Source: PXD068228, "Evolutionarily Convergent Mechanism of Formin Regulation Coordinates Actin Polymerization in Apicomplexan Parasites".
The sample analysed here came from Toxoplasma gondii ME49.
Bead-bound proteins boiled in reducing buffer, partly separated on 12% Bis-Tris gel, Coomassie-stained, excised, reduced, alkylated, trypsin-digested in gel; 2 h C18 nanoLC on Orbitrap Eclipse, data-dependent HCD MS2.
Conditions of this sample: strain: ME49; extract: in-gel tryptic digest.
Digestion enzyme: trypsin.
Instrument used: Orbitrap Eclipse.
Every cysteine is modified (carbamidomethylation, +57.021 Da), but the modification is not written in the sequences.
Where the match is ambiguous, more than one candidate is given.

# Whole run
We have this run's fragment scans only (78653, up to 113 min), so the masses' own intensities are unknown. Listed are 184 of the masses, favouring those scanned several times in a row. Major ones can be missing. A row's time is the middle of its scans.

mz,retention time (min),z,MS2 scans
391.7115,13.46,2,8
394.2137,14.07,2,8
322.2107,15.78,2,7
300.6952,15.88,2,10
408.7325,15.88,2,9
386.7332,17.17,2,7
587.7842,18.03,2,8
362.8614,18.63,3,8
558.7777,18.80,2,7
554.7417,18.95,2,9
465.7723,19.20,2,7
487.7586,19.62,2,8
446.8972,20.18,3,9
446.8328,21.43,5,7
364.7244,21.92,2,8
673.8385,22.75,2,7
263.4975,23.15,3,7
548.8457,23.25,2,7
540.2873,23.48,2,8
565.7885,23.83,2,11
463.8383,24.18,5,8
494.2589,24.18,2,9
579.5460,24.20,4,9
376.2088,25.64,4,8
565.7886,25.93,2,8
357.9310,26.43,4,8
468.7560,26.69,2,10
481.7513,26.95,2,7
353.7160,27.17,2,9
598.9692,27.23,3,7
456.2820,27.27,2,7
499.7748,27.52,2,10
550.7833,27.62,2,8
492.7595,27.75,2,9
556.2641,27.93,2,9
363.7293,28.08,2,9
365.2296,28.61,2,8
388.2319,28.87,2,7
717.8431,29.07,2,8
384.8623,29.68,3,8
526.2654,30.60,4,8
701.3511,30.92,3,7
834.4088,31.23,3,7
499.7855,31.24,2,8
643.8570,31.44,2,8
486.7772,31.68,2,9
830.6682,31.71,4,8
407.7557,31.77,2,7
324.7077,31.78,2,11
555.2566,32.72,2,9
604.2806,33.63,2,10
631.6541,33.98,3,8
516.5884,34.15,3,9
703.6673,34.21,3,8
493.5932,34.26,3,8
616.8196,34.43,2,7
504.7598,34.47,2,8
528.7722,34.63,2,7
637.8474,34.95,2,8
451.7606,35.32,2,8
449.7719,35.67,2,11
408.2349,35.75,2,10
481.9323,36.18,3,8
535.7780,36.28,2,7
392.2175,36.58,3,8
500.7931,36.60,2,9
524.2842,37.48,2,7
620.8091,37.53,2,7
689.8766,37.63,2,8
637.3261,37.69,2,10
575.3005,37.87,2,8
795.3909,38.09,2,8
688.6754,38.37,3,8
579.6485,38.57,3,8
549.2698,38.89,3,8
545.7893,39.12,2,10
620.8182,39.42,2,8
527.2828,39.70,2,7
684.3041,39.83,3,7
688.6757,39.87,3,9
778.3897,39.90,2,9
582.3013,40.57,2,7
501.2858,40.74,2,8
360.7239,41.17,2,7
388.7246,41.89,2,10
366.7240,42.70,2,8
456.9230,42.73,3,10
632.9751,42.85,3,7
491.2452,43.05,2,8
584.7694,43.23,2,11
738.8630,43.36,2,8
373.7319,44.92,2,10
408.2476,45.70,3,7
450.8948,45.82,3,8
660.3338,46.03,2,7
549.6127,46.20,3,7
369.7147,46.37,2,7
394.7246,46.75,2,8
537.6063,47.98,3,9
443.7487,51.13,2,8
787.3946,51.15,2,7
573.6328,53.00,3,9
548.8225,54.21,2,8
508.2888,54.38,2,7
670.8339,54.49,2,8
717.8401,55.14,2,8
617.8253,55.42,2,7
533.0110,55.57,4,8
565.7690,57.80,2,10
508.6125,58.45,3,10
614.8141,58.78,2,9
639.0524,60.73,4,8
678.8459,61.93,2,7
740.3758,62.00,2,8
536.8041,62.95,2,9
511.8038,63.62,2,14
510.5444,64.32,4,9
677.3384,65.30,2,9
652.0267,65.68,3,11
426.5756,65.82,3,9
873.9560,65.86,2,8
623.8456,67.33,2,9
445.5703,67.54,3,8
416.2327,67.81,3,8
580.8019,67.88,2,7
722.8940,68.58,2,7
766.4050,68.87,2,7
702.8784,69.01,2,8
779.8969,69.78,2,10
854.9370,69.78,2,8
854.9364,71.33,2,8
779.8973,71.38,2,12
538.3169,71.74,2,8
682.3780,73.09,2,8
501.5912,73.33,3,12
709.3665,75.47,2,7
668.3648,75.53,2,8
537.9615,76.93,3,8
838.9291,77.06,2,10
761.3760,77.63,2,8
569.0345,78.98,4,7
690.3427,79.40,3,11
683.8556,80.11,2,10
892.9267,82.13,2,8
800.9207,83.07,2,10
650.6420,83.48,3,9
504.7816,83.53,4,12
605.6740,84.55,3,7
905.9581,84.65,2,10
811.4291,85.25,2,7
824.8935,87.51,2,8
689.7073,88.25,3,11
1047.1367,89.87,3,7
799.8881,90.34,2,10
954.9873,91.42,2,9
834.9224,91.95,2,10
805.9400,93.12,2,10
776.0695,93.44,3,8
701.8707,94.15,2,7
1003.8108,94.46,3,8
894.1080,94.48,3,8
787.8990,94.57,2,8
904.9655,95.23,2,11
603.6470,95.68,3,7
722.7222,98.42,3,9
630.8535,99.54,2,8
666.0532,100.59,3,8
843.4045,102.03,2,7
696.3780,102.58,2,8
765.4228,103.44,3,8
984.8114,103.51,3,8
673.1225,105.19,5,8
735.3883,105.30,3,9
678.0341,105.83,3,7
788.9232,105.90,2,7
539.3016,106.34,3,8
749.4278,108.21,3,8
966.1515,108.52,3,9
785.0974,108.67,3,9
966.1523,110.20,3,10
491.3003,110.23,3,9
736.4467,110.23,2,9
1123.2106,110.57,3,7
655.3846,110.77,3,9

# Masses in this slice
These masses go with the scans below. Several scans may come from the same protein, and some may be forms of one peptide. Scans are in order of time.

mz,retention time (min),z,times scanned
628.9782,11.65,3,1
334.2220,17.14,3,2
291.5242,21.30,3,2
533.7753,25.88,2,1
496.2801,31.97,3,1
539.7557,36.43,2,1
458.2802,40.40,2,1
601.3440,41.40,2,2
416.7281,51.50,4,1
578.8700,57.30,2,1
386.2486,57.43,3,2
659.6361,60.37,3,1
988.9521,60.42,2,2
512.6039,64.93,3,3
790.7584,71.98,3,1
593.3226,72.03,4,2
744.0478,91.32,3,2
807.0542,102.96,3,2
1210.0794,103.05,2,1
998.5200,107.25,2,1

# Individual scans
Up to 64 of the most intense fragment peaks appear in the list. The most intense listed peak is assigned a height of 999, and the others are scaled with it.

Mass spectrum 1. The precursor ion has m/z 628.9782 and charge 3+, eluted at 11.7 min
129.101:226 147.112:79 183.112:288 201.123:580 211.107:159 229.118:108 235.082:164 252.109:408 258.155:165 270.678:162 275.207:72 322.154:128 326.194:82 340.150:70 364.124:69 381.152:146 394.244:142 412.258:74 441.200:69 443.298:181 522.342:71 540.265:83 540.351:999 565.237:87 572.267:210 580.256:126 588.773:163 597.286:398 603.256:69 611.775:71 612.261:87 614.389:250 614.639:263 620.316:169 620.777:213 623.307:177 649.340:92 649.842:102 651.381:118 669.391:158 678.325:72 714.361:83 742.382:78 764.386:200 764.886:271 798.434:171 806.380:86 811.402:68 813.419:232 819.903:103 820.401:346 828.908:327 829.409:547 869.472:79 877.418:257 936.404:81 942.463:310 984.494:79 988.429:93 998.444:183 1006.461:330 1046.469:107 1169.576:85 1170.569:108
Identified fragments:
mz,ion
129.10,y1-H2O
147.11,y1
201.12,a2
211.11,b2-H2O
229.12,b2
270.68,y5²⁺
275.21,y2
326.19,y6-H2O²⁺
340.15,b3-H2O
394.24,int PPAK
441.20,b4-H2O
443.30,y4
540.35,y5
623.31,precursor-NH3³⁺
649.34,y12²⁺
649.84,y12²⁺ M+1
651.38,y6-H2O
669.39,y6
764.39,y14²⁺
764.89,y14²⁺ M+1
798.43,y7
819.90,y15-H2O²⁺
820.40,y15-NH3²⁺
828.91,y15²⁺
829.41,y15²⁺ M+1
869.47,y8
984.49,y9
998.44,b9-H2O
1169.58,y11
Candidate: EVETEKGQDAEEPPAKK (confidence 99%)
Protein: SWI2/SNF2 ISWI-like (AT hook) (TGRH88_078180, A0A7J6K661)

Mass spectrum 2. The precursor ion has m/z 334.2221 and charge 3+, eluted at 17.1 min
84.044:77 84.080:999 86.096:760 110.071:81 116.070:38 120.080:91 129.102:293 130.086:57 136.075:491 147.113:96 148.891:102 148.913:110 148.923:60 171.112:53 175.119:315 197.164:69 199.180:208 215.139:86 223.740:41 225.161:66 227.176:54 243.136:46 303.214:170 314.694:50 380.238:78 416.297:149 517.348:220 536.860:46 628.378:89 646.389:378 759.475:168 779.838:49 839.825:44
Identified fragments:
mz,ion
84.04,imm. E-H2O
84.08,imm. K-NH3
86.10,imm. L/I
175.12,y1
199.18,int LL-CO
215.14,int TL
225.16,b2-NH3
227.18,int LL
243.14,int LE
303.21,y2
314.69,y5-H2O²⁺
380.24,y6²⁺
416.30,y3
517.35,y4
628.38,y5-H2O
646.39,y5
759.48,y6
Candidate: KLLETLKR (confidence 99%)
Protein: SWI2/SNF2 ISWI-like (AT hook) (TGRH88_078180, A0A7J6K661)

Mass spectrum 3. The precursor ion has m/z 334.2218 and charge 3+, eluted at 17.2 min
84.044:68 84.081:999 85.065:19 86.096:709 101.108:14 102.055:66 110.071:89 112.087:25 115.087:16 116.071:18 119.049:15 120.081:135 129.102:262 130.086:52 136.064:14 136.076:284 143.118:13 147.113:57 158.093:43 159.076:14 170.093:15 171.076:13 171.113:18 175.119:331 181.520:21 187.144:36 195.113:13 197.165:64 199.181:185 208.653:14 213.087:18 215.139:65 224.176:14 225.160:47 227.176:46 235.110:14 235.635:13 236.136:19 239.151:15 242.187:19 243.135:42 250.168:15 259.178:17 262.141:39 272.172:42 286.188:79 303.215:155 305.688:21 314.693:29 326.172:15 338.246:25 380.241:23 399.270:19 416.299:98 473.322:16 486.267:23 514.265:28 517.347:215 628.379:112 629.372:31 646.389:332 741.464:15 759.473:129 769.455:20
The same precursor as scan 2 and at about the same time. The peaks in common include that scan's y1, y2, y3, y4, y5, y6 and y6²⁺.
Identified fragments:
mz,ion
84.04,imm. E-H2O
84.08,imm. K-NH3
86.10,imm. L/I
101.11,a1
102.06,imm. E
112.09,imm. R-NH3
158.09,y1-NH3
175.12,y1
187.14,int TL-CO
199.18,int LL-CO
208.65,y3²⁺
215.14,int TL
224.18,b2-H2O
225.16,b2-NH3
227.18,int LL
242.19,b2
243.14,int LE
250.17,y4-H2O²⁺
259.18,y4²⁺
286.19,y2-NH3
303.22,y2
314.69,y5-H2O²⁺
338.25,b3-NH3
380.24,y6²⁺
399.27,y3-NH3
416.30,y3
517.35,y4
628.38,y5-H2O
646.39,y5
741.46,y6-H2O
759.47,y6
Candidate: KLLETLKR (confidence 99%)
Protein: SWI2/SNF2 ISWI-like (AT hook) (TGRH88_078180, A0A7J6K661)

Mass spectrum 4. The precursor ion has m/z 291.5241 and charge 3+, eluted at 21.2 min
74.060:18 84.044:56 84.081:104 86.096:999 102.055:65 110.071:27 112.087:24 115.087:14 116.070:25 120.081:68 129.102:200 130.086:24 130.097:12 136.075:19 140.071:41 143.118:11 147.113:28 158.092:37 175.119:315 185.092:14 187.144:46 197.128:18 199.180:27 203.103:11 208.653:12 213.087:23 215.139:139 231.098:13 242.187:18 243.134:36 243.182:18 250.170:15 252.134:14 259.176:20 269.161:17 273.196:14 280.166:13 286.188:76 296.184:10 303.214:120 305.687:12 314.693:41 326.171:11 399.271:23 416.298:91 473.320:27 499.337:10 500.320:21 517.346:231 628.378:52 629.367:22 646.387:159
Compared with scan 3, this peptide measures about 128.09 Da lighter. Shared peaks include scan 3's y1, y2, y3, y3²⁺, y4, y4²⁺ and y5.
Identified fragments:
mz,ion
74.06,imm. T
84.04,imm. E-H2O
84.08,imm. K-NH3
86.10,imm. L/I
102.06,imm. E
112.09,imm. R-NH3
158.09,y1-NH3
175.12,y1
187.14,int TL-CO
197.13,int TL-H2O
199.18,a2
203.10,int ET-CO
208.65,y3²⁺
213.09,int ET-H2O
215.14,int TL
231.10,int ET
242.19,int LK
243.13,int LE
250.17,y4-H2O²⁺
259.18,y4²⁺
286.19,y2-NH3
303.21,y2
314.69,y5-H2O²⁺
399.27,y3-NH3
416.30,y3
499.34,y4-H2O
500.32,y4-NH3
517.35,y4
628.38,y5-H2O
629.37,y5-NH3
646.39,y5
Candidate: LLETLKR (confidence 99%)
Protein: SWI2/SNF2 ISWI-like (AT hook) (TGRH88_078180, A0A7J6K661)

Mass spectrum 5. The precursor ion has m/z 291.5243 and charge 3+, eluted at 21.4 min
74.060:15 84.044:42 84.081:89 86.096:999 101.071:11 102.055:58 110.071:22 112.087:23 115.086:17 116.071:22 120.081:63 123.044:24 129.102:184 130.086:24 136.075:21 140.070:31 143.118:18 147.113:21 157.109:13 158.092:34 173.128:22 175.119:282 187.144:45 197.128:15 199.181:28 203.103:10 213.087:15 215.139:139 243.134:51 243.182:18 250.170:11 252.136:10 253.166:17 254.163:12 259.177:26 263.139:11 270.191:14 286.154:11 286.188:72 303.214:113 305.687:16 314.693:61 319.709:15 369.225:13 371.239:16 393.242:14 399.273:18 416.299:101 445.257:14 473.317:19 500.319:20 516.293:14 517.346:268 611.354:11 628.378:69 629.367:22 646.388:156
Same precursor as scan 4 and at about the same time. Shared peaks include that scan's y1, y2, y3, y4, y4²⁺ and y5.
Identified fragments:
mz,ion
74.06,imm. T
84.04,imm. E-H2O
84.08,imm. K-NH3
86.10,imm. L/I
102.06,imm. E
112.09,imm. R-NH3
157.11,y1-H2O
158.09,y1-NH3
175.12,y1
187.14,int TL-CO
197.13,int TL-H2O
199.18,a2
215.14,int TL
243.13,int LE
250.17,y4-H2O²⁺
259.18,y4²⁺
286.19,y2-NH3
303.21,y2
314.69,y5-H2O²⁺
371.24,y6-H2O²⁺
399.27,y3-NH3
416.30,y3
500.32,y4-NH3
517.35,y4
628.38,y5-H2O
629.37,y5-NH3
646.39,y5
Candidate: LLETLKR (confidence 99%)
Protein: SWI2/SNF2 ISWI-like (AT hook) (TGRH88_078180, A0A7J6K661)

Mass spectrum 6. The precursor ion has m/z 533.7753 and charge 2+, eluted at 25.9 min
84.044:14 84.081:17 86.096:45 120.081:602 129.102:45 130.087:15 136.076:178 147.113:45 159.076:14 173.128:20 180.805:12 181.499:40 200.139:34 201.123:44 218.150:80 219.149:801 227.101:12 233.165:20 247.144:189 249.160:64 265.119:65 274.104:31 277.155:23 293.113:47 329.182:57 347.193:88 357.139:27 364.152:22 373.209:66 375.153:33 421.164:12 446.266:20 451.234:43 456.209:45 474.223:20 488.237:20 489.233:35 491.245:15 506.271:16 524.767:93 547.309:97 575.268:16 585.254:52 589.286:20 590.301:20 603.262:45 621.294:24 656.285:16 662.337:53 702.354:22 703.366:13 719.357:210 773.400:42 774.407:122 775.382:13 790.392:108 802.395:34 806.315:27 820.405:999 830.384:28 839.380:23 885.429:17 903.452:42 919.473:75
Identified fragments:
mz,ion
84.04,imm. E-H2O
84.08,imm. K-NH3
120.08,imm. F
129.10,y1-H2O
130.09,y1-NH3
147.11,y1
159.08,int TG
200.14,y2-H2O
201.12,y2-NH3
218.15,y2
219.15,a2
247.14,b2
274.10,int TGD
329.18,y3-H2O
347.19,y3
375.15,int TGDT
446.27,y4
451.23,y9-H2O²⁺
524.77,precursor-H2O²⁺
547.31,y5
621.29,b6
662.34,y6
719.36,y7
802.40,y8-H2O
820.41,y8
919.47,y9
Candidate: FVTGDTVEAK (confidence 99%)
Protein: SWI2/SNF2 ISWI-like (AT hook) (TGRH88_078180, A0A7J6K661)
Further peaks fit a co-eluting peptide: YEAITDPEK [z=2] - b2 293.11, b3 364.15, y3 373.21, y4 488.24, y5 589.29, y7 773.40

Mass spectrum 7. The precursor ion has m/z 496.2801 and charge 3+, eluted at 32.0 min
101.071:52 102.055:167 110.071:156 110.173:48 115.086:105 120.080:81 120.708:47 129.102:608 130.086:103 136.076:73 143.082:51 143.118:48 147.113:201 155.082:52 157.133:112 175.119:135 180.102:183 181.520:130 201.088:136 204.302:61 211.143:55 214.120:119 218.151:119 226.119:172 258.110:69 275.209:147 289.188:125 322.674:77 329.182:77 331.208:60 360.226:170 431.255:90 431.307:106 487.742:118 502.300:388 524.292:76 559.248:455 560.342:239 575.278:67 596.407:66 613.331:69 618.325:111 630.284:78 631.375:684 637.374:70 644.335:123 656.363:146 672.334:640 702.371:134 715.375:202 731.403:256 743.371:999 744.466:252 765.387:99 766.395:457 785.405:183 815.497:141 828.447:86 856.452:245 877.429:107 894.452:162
Identified fragments:
mz,ion
102.06,a1
129.10,y1-H2O
130.09,y1-NH3
147.11,y1
201.09,int AE
258.11,int AEG
275.21,y2
559.25,b5
560.34,y5
631.38,y6
644.34,a6
672.33,b6
715.38,a7
743.37,b7
744.47,y7
815.50,y8
856.45,b8
Candidate: ERDSALALAEGVKK (confidence 99%)
Protein: SWI2/SNF2 ISWI-like (AT hook) (TGRH88_078180, A0A7J6K661)

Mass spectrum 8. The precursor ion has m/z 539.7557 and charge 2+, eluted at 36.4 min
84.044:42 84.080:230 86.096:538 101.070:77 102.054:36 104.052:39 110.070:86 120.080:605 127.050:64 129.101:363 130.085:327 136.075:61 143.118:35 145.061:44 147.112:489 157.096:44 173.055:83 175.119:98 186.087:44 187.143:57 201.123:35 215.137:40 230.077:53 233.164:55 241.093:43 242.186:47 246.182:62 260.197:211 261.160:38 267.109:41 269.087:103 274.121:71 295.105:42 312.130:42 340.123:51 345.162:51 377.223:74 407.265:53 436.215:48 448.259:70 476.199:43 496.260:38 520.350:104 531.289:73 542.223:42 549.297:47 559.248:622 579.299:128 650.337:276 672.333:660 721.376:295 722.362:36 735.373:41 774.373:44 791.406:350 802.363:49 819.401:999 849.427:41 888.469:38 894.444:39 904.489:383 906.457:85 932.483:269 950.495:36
Identified fragments:
mz,ion
84.08,imm. K-NH3
104.05,imm. M
129.10,y1-H2O
130.09,y1-NH3
145.06,a2
147.11,y1
173.06,b2
186.09,int GGA
230.08,b3
246.18,y2
269.09,b4-H2O
274.12,int AAM
340.12,b5-H2O
345.16,int AAAM
377.22,y3
448.26,y4
579.30,y5
650.34,y6
721.38,y7
849.43,y9
906.46,y10
Candidate: GDGGAAAMAMVK (confidence 99%)
Protein: SWI2/SNF2 ISWI-like (AT hook) (TGRH88_078180, A0A7J6K661)

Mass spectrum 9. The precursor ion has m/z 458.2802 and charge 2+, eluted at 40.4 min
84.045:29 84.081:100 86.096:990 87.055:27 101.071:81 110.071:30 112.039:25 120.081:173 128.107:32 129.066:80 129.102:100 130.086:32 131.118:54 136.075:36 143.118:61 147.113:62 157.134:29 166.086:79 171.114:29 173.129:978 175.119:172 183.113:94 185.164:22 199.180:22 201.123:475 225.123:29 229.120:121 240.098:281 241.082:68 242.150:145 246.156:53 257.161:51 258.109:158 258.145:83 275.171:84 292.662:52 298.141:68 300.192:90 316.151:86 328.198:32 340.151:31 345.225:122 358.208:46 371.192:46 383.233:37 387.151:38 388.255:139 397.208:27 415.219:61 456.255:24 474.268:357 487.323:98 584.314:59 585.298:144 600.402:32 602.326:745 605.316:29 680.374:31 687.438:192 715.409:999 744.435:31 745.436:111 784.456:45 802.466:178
Identified fragments:
mz,ion
84.05,imm. Q-NH3
84.08,imm. K-NH3
86.10,imm. L/I
101.07,imm. Q
129.10,y1-H2O
130.09,y1-NH3
147.11,y1
201.12,a2
229.12,b2
257.16,y2-H2O
258.15,y2-NH3
275.17,y2
298.14,b3-H2O
300.19,int SLV
316.15,b3
388.26,y3
415.22,int DSLV
487.32,y4
600.40,y5
687.44,y6
784.46,y7-H2O
802.47,y7
Candidate: LDSLVIQK (confidence 99%)
Protein: SWI2/SNF2 ISWI-like (AT hook) (TGRH88_078180, A0A7J6K661)

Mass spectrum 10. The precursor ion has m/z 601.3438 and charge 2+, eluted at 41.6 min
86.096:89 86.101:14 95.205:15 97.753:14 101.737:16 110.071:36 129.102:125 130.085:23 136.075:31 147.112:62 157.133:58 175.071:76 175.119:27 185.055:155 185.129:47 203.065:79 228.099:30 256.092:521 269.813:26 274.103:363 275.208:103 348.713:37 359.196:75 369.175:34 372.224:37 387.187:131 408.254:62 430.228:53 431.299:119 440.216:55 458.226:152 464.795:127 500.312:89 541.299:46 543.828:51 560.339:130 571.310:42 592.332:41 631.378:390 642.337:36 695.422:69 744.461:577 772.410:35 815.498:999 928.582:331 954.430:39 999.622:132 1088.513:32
Relative to scan 7, the neutral mass is about 285.15 Da lighter. Recurring here: that scan's y1, y2, y5, y6, y7 and y8. Moved by the same mass: that scan's b5 to 274.10 (b3 here), b6 to 387.19 (b4 here), b7 to 458.23 (b5 here), b8 to 571.31 (b6 here).
Identified fragments:
mz,ion
86.10,imm. L/I
129.10,y1-H2O
130.09,y1-NH3
147.11,y1
157.13,int AL-CO
175.07,a2
185.06,b2-H2O
185.13,int AL
203.07,b2
256.09,b3-H2O
274.10,b3
275.21,y2
369.18,b4-H2O
387.19,b4
408.25,y8²⁺
430.23,a5
431.30,y4
440.22,b5-H2O
458.23,b5
464.80,y9²⁺
500.31,y10²⁺
543.83,y11²⁺
560.34,y5
571.31,b6
592.33,precursor-H2O²⁺
631.38,y6
642.34,b7
744.46,y7
815.50,y8
928.58,y9
999.62,y10
Candidate: DSALALAEGVKK (confidence 99%)
Protein: SWI2/SNF2 ISWI-like (AT hook) (TGRH88_078180, A0A7J6K661)

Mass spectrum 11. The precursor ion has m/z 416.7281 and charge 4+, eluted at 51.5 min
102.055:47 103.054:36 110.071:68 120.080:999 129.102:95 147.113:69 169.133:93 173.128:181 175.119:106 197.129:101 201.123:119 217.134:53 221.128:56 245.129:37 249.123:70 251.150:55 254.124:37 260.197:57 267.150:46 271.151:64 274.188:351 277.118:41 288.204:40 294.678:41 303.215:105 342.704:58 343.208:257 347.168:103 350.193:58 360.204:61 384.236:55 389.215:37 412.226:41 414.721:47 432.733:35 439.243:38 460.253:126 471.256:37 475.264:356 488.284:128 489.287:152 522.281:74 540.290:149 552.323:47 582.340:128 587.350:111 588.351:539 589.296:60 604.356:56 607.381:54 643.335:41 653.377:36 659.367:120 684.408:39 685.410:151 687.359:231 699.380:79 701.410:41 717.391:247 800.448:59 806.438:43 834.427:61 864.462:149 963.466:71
Identified fragments:
mz,ion
102.06,imm. E
120.08,imm. F
129.10,y1-H2O
147.11,y1
221.13,int TF-CO
249.12,int TF
271.15,int NR
277.12,int FE
294.68,y5²⁺
303.22,y2
350.19,y6-H2O²⁺
384.24,b3
412.23,precursor-H2O⁴⁺
432.73,y7²⁺
439.24,int NRPA
475.26,y4
552.32,b5
588.35,y5
653.38,b6
699.38,y6-H2O
717.39,y6
800.45,b7
864.46,y7
Candidate: LNRPATFFELGDRK (confidence 99%)
Protein: SWI2/SNF2 ISWI-like (AT hook) (TGRH88_078180, A0A7J6K661)
Further peaks fit a co-eluting peptide: FPVVDVR [z=2] - y1 175.12, b2 245.13, y2 274.19, y3 389.22, y4 488.28, y5 587.35, y6 684.41

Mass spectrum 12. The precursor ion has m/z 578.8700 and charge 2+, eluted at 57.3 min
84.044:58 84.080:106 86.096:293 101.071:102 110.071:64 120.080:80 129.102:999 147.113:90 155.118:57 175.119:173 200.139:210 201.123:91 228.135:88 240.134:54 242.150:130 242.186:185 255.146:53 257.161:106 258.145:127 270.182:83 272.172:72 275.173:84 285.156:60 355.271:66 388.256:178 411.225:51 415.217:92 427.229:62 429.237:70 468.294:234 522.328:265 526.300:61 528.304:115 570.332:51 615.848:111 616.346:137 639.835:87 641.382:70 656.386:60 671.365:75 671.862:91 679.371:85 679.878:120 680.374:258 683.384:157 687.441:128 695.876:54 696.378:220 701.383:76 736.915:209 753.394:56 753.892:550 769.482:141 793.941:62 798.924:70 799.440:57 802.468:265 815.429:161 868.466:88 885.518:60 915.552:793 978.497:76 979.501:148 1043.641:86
Against scan 9, this peptide measures about 241.18 Da heavier. The peaks in common include that scan's y1, y2, y3, y6 and y7.
Identified fragments:
mz,ion
84.04,imm. Q-NH3
84.08,imm. K-NH3
86.10,imm. L/I
101.07,imm. Q
129.10,y1-H2O
147.11,y1
242.19,b2
257.16,y2-H2O
258.15,y2-NH3
275.17,y2
355.27,b3
388.26,y3
415.22,int DSLV
429.24,int LDSL
522.33,y9²⁺
687.44,y6
769.48,b7
802.47,y7
915.55,y8
1043.64,y9
Candidate: LKLDSLVIQK (confidence 99%)
Protein: SWI2/SNF2 ISWI-like (AT hook) (TGRH88_078180, A0A7J6K661)

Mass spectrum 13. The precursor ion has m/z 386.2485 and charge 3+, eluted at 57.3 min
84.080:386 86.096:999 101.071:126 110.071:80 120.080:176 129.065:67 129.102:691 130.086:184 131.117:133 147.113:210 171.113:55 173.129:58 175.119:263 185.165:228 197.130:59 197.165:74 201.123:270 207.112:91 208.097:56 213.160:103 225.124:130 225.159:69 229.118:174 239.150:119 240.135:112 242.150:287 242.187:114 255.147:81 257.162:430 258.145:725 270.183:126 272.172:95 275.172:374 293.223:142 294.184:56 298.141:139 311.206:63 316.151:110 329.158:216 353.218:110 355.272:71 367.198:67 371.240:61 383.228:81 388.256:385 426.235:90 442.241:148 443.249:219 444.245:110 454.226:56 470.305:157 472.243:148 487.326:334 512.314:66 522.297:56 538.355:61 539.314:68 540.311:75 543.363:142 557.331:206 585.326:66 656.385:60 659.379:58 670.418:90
Same neutral mass as scan 12, at another charge and at about the same time. Shared peaks include scan 12's b2, b3, y1, y2 and y3.
Identified fragments:
mz,ion
84.08,imm. K-NH3
86.10,imm. L/I
101.07,imm. Q
129.10,y1-H2O
130.09,y1-NH3
147.11,y1
225.16,b2-NH3
242.19,b2
257.16,y2-H2O
258.15,y2-NH3
275.17,y2
298.14,int LDS-H2O
316.15,int LDS
355.27,b3
388.26,y3
444.25,int KLDS
470.31,b4
487.33,y4
539.31,b5-H2O
540.31,b5-NH3
557.33,b5
670.42,b6
Candidate: LKLDSLVIQK (confidence 99%)
Protein: SWI2/SNF2 ISWI-like (AT hook) (TGRH88_078180, A0A7J6K661)

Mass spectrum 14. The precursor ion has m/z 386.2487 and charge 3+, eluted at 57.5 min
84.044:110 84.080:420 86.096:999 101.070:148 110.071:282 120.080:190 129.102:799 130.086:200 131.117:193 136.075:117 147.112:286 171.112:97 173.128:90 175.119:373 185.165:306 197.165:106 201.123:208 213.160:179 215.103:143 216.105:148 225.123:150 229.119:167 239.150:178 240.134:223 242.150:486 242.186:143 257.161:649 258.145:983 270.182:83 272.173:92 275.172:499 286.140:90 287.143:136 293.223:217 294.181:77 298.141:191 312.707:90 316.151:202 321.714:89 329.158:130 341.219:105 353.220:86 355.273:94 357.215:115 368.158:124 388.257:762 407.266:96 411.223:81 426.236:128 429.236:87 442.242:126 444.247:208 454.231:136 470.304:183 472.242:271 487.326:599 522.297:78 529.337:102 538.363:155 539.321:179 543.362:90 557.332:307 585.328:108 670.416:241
The same precursor as scan 13 and at about the same time. Recurring here: that scan's b3, b4, b5, b6, y1, y2, y3 and y4.
Identified fragments:
mz,ion
84.04,imm. Q-NH3
84.08,imm. K-NH3
86.10,imm. L/I
101.07,imm. Q
129.10,y1-H2O
130.09,y1-NH3
147.11,y1
242.19,b2
257.16,y2-H2O
258.15,y2-NH3
275.17,y2
298.14,int LDS-H2O
316.15,int LDS
341.22,int VIQ
355.27,b3
357.22,int KLD
388.26,y3
429.24,int LDSL
444.25,int KLDS
470.30,b4
487.33,y4
529.34,a5
539.32,b5-H2O
557.33,b5
670.42,b6
Candidate: LKLDSLVIQK (confidence 99%)
Protein: SWI2/SNF2 ISWI-like (AT hook) (TGRH88_078180, A0A7J6K661)

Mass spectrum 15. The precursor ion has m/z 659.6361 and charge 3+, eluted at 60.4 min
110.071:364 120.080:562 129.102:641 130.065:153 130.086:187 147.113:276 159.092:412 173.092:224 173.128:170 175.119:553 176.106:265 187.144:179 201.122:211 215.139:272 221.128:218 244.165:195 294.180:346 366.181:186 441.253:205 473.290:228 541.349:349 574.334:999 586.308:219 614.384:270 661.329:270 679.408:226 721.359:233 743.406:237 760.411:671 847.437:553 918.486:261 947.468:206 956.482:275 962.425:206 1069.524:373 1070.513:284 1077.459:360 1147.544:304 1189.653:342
Identified fragments:
mz,ion
159.09,imm. W
175.12,y1
473.29,y4
574.33,y5
760.41,y6
847.44,y7
918.49,y8
1147.54,y11
Candidate: ENETQVEGGDASWTQGLR (confidence 90%)
Protein: SWI2/SNF2 ISWI-like (AT hook) (TGRH88_078180, A0A7J6K661)

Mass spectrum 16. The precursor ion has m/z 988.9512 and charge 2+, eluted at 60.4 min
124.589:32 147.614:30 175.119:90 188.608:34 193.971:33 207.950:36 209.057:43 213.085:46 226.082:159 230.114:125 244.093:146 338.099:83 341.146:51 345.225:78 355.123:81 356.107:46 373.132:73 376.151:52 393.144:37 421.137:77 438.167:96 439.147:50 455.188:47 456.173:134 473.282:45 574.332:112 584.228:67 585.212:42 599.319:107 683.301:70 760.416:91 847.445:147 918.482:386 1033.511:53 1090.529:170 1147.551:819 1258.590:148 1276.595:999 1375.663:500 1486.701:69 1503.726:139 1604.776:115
Same neutral mass as scan 15, in a different charge state and at about the same time. Shared peaks include scan 15's y1, y4, y5, y6, y7, y8 and y11.
Identified fragments:
mz,ion
175.12,y1
226.08,b2-H2O
230.11,int TQ
244.09,b2
345.23,y3
355.12,b3-H2O
356.11,b3-NH3
373.13,b3
456.17,b4-H2O
473.28,y4
574.33,y5
584.23,b5-H2O
585.21,b5-NH3
683.30,b6-H2O
760.42,y6
847.45,y7
918.48,y8
1033.51,y9
1090.53,y10
1147.55,y11
1258.59,y12-H2O
1276.60,y12
1375.66,y13
1486.70,y14-NH3
1503.73,y14
1604.78,y15
Candidate: ENETQVEGGDASWTQGLR (confidence 99%)
Protein: SWI2/SNF2 ISWI-like (AT hook) (TGRH88_078180, A0A7J6K661)

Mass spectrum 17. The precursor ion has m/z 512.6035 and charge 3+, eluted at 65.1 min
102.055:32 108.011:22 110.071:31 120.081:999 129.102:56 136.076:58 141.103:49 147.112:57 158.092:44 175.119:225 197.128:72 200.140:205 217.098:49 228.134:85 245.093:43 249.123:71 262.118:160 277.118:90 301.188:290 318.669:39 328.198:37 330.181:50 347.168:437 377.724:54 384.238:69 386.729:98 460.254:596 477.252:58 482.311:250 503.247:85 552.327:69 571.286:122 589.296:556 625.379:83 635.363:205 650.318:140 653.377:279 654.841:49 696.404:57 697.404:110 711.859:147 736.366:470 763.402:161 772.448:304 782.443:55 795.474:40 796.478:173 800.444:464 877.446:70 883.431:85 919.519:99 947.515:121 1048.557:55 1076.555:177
Against scan 11, this peptide measures about 128.09 Da lighter. Shared peaks include scan 11's b3, b5, b6 and b7. Shifted by that mass: scan 11's y2 to 175.12 (y1 here), y4 to 347.17 (y3 here), y5 to 460.25 (y4 here), y6 to 589.30 (y5 here), y7 to 736.37 (y6 here).
Identified fragments:
mz,ion
102.06,imm. E
120.08,imm. F
158.09,y1-NH3
175.12,y1
200.14,a2
228.13,b2
249.12,int TF
277.12,int FE
347.17,y3
384.24,b3
460.25,y4
552.33,b5
571.29,y5-H2O
589.30,y5
625.38,a6
635.36,b6-H2O
653.38,b6
654.84,y11²⁺
711.86,y12²⁺
736.37,y6
772.45,a7
782.44,b7-H2O
800.44,b7
883.43,y7
919.52,a8
947.52,b8
1048.56,a9
1076.56,b9
Candidate: LNRPATFFELGDR (confidence 99%)
Protein: SWI2/SNF2 ISWI-like (AT hook) (TGRH88_078180, A0A7J6K661)

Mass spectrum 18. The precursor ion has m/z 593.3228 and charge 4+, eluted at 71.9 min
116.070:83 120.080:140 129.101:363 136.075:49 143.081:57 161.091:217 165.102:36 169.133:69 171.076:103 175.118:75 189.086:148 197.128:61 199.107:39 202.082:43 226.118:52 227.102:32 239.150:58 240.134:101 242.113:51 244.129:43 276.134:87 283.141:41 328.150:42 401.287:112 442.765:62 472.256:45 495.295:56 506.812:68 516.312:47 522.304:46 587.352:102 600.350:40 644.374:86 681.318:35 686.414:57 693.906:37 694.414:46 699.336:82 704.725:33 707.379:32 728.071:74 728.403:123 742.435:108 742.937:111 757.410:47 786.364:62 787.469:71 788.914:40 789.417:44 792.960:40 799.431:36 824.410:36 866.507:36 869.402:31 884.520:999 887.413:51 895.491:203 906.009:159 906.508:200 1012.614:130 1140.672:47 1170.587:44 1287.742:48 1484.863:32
Identified fragments:
mz,ion
120.08,imm. F
161.09,a2
169.13,int PV-CO
171.08,b2-H2O
175.12,y1
189.09,b2
197.13,int PV
199.11,int TP
227.10,int PE
242.11,b3-H2O
244.13,int DK
276.13,int FQ
328.15,int PET
401.29,y3
442.77,y8²⁺
472.26,int PVFQ
495.30,y13³⁺
506.81,y9²⁺
516.31,y4
587.35,y5
600.35,int PVFQK
644.37,y11²⁺
686.41,y6
693.91,y12²⁺
694.41,y12²⁺ M+1
728.07,y20³⁺
728.40,y20³⁺ M+1
742.44,y13²⁺
742.94,y13²⁺ M+1
786.36,b8
787.47,y7
792.96,y14²⁺
866.51,y8-H2O
869.40,b9-H2O
884.52,y8
887.41,b9
906.01,y16²⁺
906.51,y16²⁺ M+1
1012.61,y9
1140.67,y10
1287.74,y11
Candidate: TSAGDKPETPVFQKPTVADLLR (confidence 99%)
Protein: SWI2/SNF2 ISWI-like (AT hook) (TGRH88_078180, A0A7J6K661)

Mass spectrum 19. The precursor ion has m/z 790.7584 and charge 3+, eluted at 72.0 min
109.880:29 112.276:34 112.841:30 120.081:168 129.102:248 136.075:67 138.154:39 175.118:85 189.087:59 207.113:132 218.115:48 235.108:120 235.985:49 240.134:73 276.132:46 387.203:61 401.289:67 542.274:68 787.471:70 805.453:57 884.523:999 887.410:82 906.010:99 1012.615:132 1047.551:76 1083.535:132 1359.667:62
Same neutral mass as scan 18, at another charge and at about the same time. The peaks in common include scan 18's b2, b9, y1, y3, y7, y8, y9 and y16²⁺.
Identified fragments:
mz,ion
120.08,imm. F
175.12,y1
189.09,b2
401.29,y3
542.27,b11²⁺
787.47,y7
884.52,y8
887.41,b9
906.01,y16²⁺
1012.62,y9
1083.54,b11
Candidate: TSAGDKPETPVFQKPTVADLLR (confidence 90%)
Protein: SWI2/SNF2 ISWI-like (AT hook) (TGRH88_078180, A0A7J6K661)

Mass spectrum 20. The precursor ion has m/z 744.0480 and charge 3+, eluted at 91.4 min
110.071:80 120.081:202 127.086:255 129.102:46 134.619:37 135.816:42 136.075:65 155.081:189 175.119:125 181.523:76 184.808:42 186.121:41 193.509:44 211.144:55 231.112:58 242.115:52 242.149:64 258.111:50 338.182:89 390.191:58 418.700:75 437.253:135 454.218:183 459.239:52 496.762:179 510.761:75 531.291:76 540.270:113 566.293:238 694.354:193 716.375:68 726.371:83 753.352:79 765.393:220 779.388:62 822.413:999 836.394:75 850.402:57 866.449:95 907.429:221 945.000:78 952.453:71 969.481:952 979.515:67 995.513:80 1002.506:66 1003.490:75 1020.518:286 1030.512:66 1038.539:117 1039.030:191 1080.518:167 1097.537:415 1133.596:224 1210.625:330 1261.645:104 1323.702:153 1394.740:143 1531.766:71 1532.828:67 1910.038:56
Identified fragments:
mz,ion
110.07,imm. H
120.08,imm. F
127.09,a2
136.08,imm. Y
155.08,b2
175.12,y1
242.12,b3
242.15,int LQ
258.11,int QE
338.18,y2
418.70,b8²⁺
437.25,y3
454.22,b9²⁺
510.76,b10²⁺
540.27,y9-H2O²⁺
566.29,y4
694.35,y5
765.39,y6
822.41,y7
836.39,b8
907.43,b9
952.45,y8-NH3
969.48,y8
1002.51,b10-H2O
1003.49,b10-NH3
1020.52,b10
1038.54,y18²⁺
1080.52,y9-NH3
1097.54,y9
1133.60,b11
1210.63,y10
1261.65,b12
1323.70,y11
1394.74,y12
Candidate: GPSTNELHAILQFGAQEVYR (confidence 99%)
Protein: SWI2/SNF2 ISWI-like (AT hook) (TGRH88_078180, A0A7J6K661)

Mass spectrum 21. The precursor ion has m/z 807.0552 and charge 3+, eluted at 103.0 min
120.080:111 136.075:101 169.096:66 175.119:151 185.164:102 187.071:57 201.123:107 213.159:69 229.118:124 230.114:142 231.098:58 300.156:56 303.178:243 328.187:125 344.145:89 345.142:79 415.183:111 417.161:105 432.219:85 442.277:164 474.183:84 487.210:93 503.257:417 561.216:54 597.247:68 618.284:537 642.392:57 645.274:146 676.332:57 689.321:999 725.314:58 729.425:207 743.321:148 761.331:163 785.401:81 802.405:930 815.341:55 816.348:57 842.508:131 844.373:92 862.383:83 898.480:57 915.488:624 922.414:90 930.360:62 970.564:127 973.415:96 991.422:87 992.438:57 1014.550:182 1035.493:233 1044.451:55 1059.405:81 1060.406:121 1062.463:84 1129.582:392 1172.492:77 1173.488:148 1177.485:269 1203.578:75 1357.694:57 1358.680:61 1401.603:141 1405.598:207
Identified fragments:
mz,ion
175.12,y1
185.16,int VI-CO
187.07,int AD
201.12,int SI
213.16,int VI
229.12,int DI
230.11,b2
231.10,int TE
300.16,int ADI
303.18,y2
328.19,int IDV
344.15,int DID
345.14,b3
415.18,int ADID
417.16,int TEAD
432.22,y3
474.18,b4
503.26,y4
561.22,b5
618.28,y5
689.32,y6
743.32,b7-H2O
761.33,b7
802.41,y7
844.37,b8-H2O
862.38,b8
915.49,y8
973.42,b9-H2O
991.42,b9
1014.55,y9
1044.45,b10-H2O
1062.46,b10
1129.58,y10
1177.49,b11
1357.69,y12
1405.60,b13
Candidate: TQDESSITEADIDVILADAEQR (confidence 99%)
Protein: SWI2/SNF2 ISWI-like (AT hook) (TGRH88_078180, A0A7J6K661)

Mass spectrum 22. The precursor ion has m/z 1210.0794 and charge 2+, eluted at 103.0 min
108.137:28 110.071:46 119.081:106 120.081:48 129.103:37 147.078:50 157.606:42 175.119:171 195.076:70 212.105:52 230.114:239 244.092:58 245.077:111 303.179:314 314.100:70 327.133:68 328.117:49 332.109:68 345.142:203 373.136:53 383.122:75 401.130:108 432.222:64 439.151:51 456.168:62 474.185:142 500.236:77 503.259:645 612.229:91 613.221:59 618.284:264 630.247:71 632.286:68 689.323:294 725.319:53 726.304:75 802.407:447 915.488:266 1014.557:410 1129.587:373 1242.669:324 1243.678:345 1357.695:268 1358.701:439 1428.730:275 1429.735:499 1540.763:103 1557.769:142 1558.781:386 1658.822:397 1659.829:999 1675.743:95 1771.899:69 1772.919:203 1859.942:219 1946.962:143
Same neutral mass as scan 21, at another charge and at about the same time. Shared peaks include scan 21's y4, y5, y6, y7, y8, y9, y10 and y12.
Identified fragments:
mz,ion
175.12,y1
212.11,b2-H2O
230.11,b2
244.09,int QD
245.08,int DE
303.18,y2
314.10,int DES-H2O
327.13,b3-H2O
328.12,b3-NH3
332.11,int DES
345.14,b3
373.14,int QDE
432.22,y3
456.17,b4-H2O
474.19,b4
503.26,y4
618.28,y5
689.32,y6
802.41,y7
915.49,y8
1014.56,y9
1129.59,y10
1242.67,y11
1243.68,y11 M+1
1357.70,y12
1358.70,y12 M+1
1428.73,y13
1540.76,y14-NH3
1557.77,y14
1658.82,y15
1771.90,y16
Candidate: TQDESSITEADIDVILADAEQR (confidence 99%)
Protein: SWI2/SNF2 ISWI-like (AT hook) (TGRH88_078180, A0A7J6K661)

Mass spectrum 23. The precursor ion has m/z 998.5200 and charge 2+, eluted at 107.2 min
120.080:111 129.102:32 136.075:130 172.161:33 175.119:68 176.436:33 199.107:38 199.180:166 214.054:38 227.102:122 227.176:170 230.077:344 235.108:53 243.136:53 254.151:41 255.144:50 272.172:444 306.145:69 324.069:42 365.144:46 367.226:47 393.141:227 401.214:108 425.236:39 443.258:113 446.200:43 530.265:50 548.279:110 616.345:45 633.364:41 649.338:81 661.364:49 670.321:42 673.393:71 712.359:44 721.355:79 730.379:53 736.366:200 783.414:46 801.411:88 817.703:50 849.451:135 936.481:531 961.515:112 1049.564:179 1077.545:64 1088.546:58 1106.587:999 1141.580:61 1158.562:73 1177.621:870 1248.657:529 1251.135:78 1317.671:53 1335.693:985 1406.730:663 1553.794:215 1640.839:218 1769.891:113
Identified fragments:
mz,ion
120.08,imm. F
175.12,y1
199.11,int EP-CO
199.18,a2
227.10,int EP
227.18,b2
235.11,int SF
243.14,int LE
255.14,y2-NH3
272.17,y2
306.15,int SFA
401.21,y3
425.24,b4-H2O
443.26,b4
530.27,y4-H2O
548.28,y4
633.36,a6
649.34,y5
661.36,b6
730.38,b7-H2O
736.37,y6
801.41,b8-H2O
849.45,y7
936.48,y8
1049.56,y9
1106.59,y10
1177.62,y11
1248.66,y12
1317.67,y13-H2O
1335.69,y13
1406.73,y14
1553.79,y15
1640.84,y16
1769.89,y17
Candidate: LLESFASAAGLSLSTFEPR (confidence 99%)
Protein: SWI2/SNF2 ISWI-like (AT hook) (TGRH88_078180, A0A7J6K661)

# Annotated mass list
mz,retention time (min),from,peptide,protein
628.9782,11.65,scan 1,EVETEKGQDAEEPPAKK,SWI2/SNF2 ISWI-like (AT hook) (A0A7J6K661)
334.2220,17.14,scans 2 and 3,KLLETLKR,SWI2/SNF2 ISWI-like (AT hook) (A0A7J6K661)
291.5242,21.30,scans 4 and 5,LLETLKR,SWI2/SNF2 ISWI-like (AT hook) (A0A7J6K661)
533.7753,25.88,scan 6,FVTGDTVEAK,SWI2/SNF2 ISWI-like (AT hook) (A0A7J6K661)
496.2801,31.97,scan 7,ERDSALALAEGVKK,SWI2/SNF2 ISWI-like (AT hook) (A0A7J6K661)
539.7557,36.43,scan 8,GDGGAAAMAMVK,SWI2/SNF2 ISWI-like (AT hook) (A0A7J6K661)
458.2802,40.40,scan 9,LDSLVIQK,SWI2/SNF2 ISWI-like (AT hook) (A0A7J6K661)
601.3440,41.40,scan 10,DSALALAEGVKK,SWI2/SNF2 ISWI-like (AT hook) (A0A7J6K661)
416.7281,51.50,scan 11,LNRPATFFELGDRK,SWI2/SNF2 ISWI-like (AT hook) (A0A7J6K661)
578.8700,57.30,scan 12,LKLDSLVIQK,SWI2/SNF2 ISWI-like (AT hook) (A0A7J6K661)
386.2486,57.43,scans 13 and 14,LKLDSLVIQK,SWI2/SNF2 ISWI-like (AT hook) (A0A7J6K661)
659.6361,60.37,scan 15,ENETQVEGGDASWTQGLR,SWI2/SNF2 ISWI-like (AT hook) (A0A7J6K661)
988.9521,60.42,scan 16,ENETQVEGGDASWTQGLR,SWI2/SNF2 ISWI-like (AT hook) (A0A7J6K661)
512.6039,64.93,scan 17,LNRPATFFELGDR,SWI2/SNF2 ISWI-like (AT hook) (A0A7J6K661)
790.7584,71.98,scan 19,TSAGDKPETPVFQKPTVADLLR,SWI2/SNF2 ISWI-like (AT hook) (A0A7J6K661)
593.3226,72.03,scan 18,TSAGDKPETPVFQKPTVADLLR,SWI2/SNF2 ISWI-like (AT hook) (A0A7J6K661)
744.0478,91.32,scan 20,GPSTNELHAILQFGAQEVYR,SWI2/SNF2 ISWI-like (AT hook) (A0A7J6K661)
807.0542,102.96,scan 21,TQDESSITEADIDVILADAEQR,SWI2/SNF2 ISWI-like (AT hook) (A0A7J6K661)
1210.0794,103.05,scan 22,TQDESSITEADIDVILADAEQR,SWI2/SNF2 ISWI-like (AT hook) (A0A7J6K661)
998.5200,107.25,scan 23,LLESFASAAGLSLSTFEPR,SWI2/SNF2 ISWI-like (AT hook) (A0A7J6K661)

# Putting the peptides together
- Scans 1, 2, 3, 4, 5, 6, 7, 8, 9, 10, 11, 12, 13, 14, 15, 16, 17, 18, 19, 20, 21, 22 and 23: 16 peptides of SWI2/SNF2 ISWI-like (AT hook) (TGRH88_078180, A0A7J6K661). These scans cover residues 629-638, 647-656, 668-709, 760-773, 778-789, 840-878, 881-902, 906-923 and 936-954 of its 1556 residues.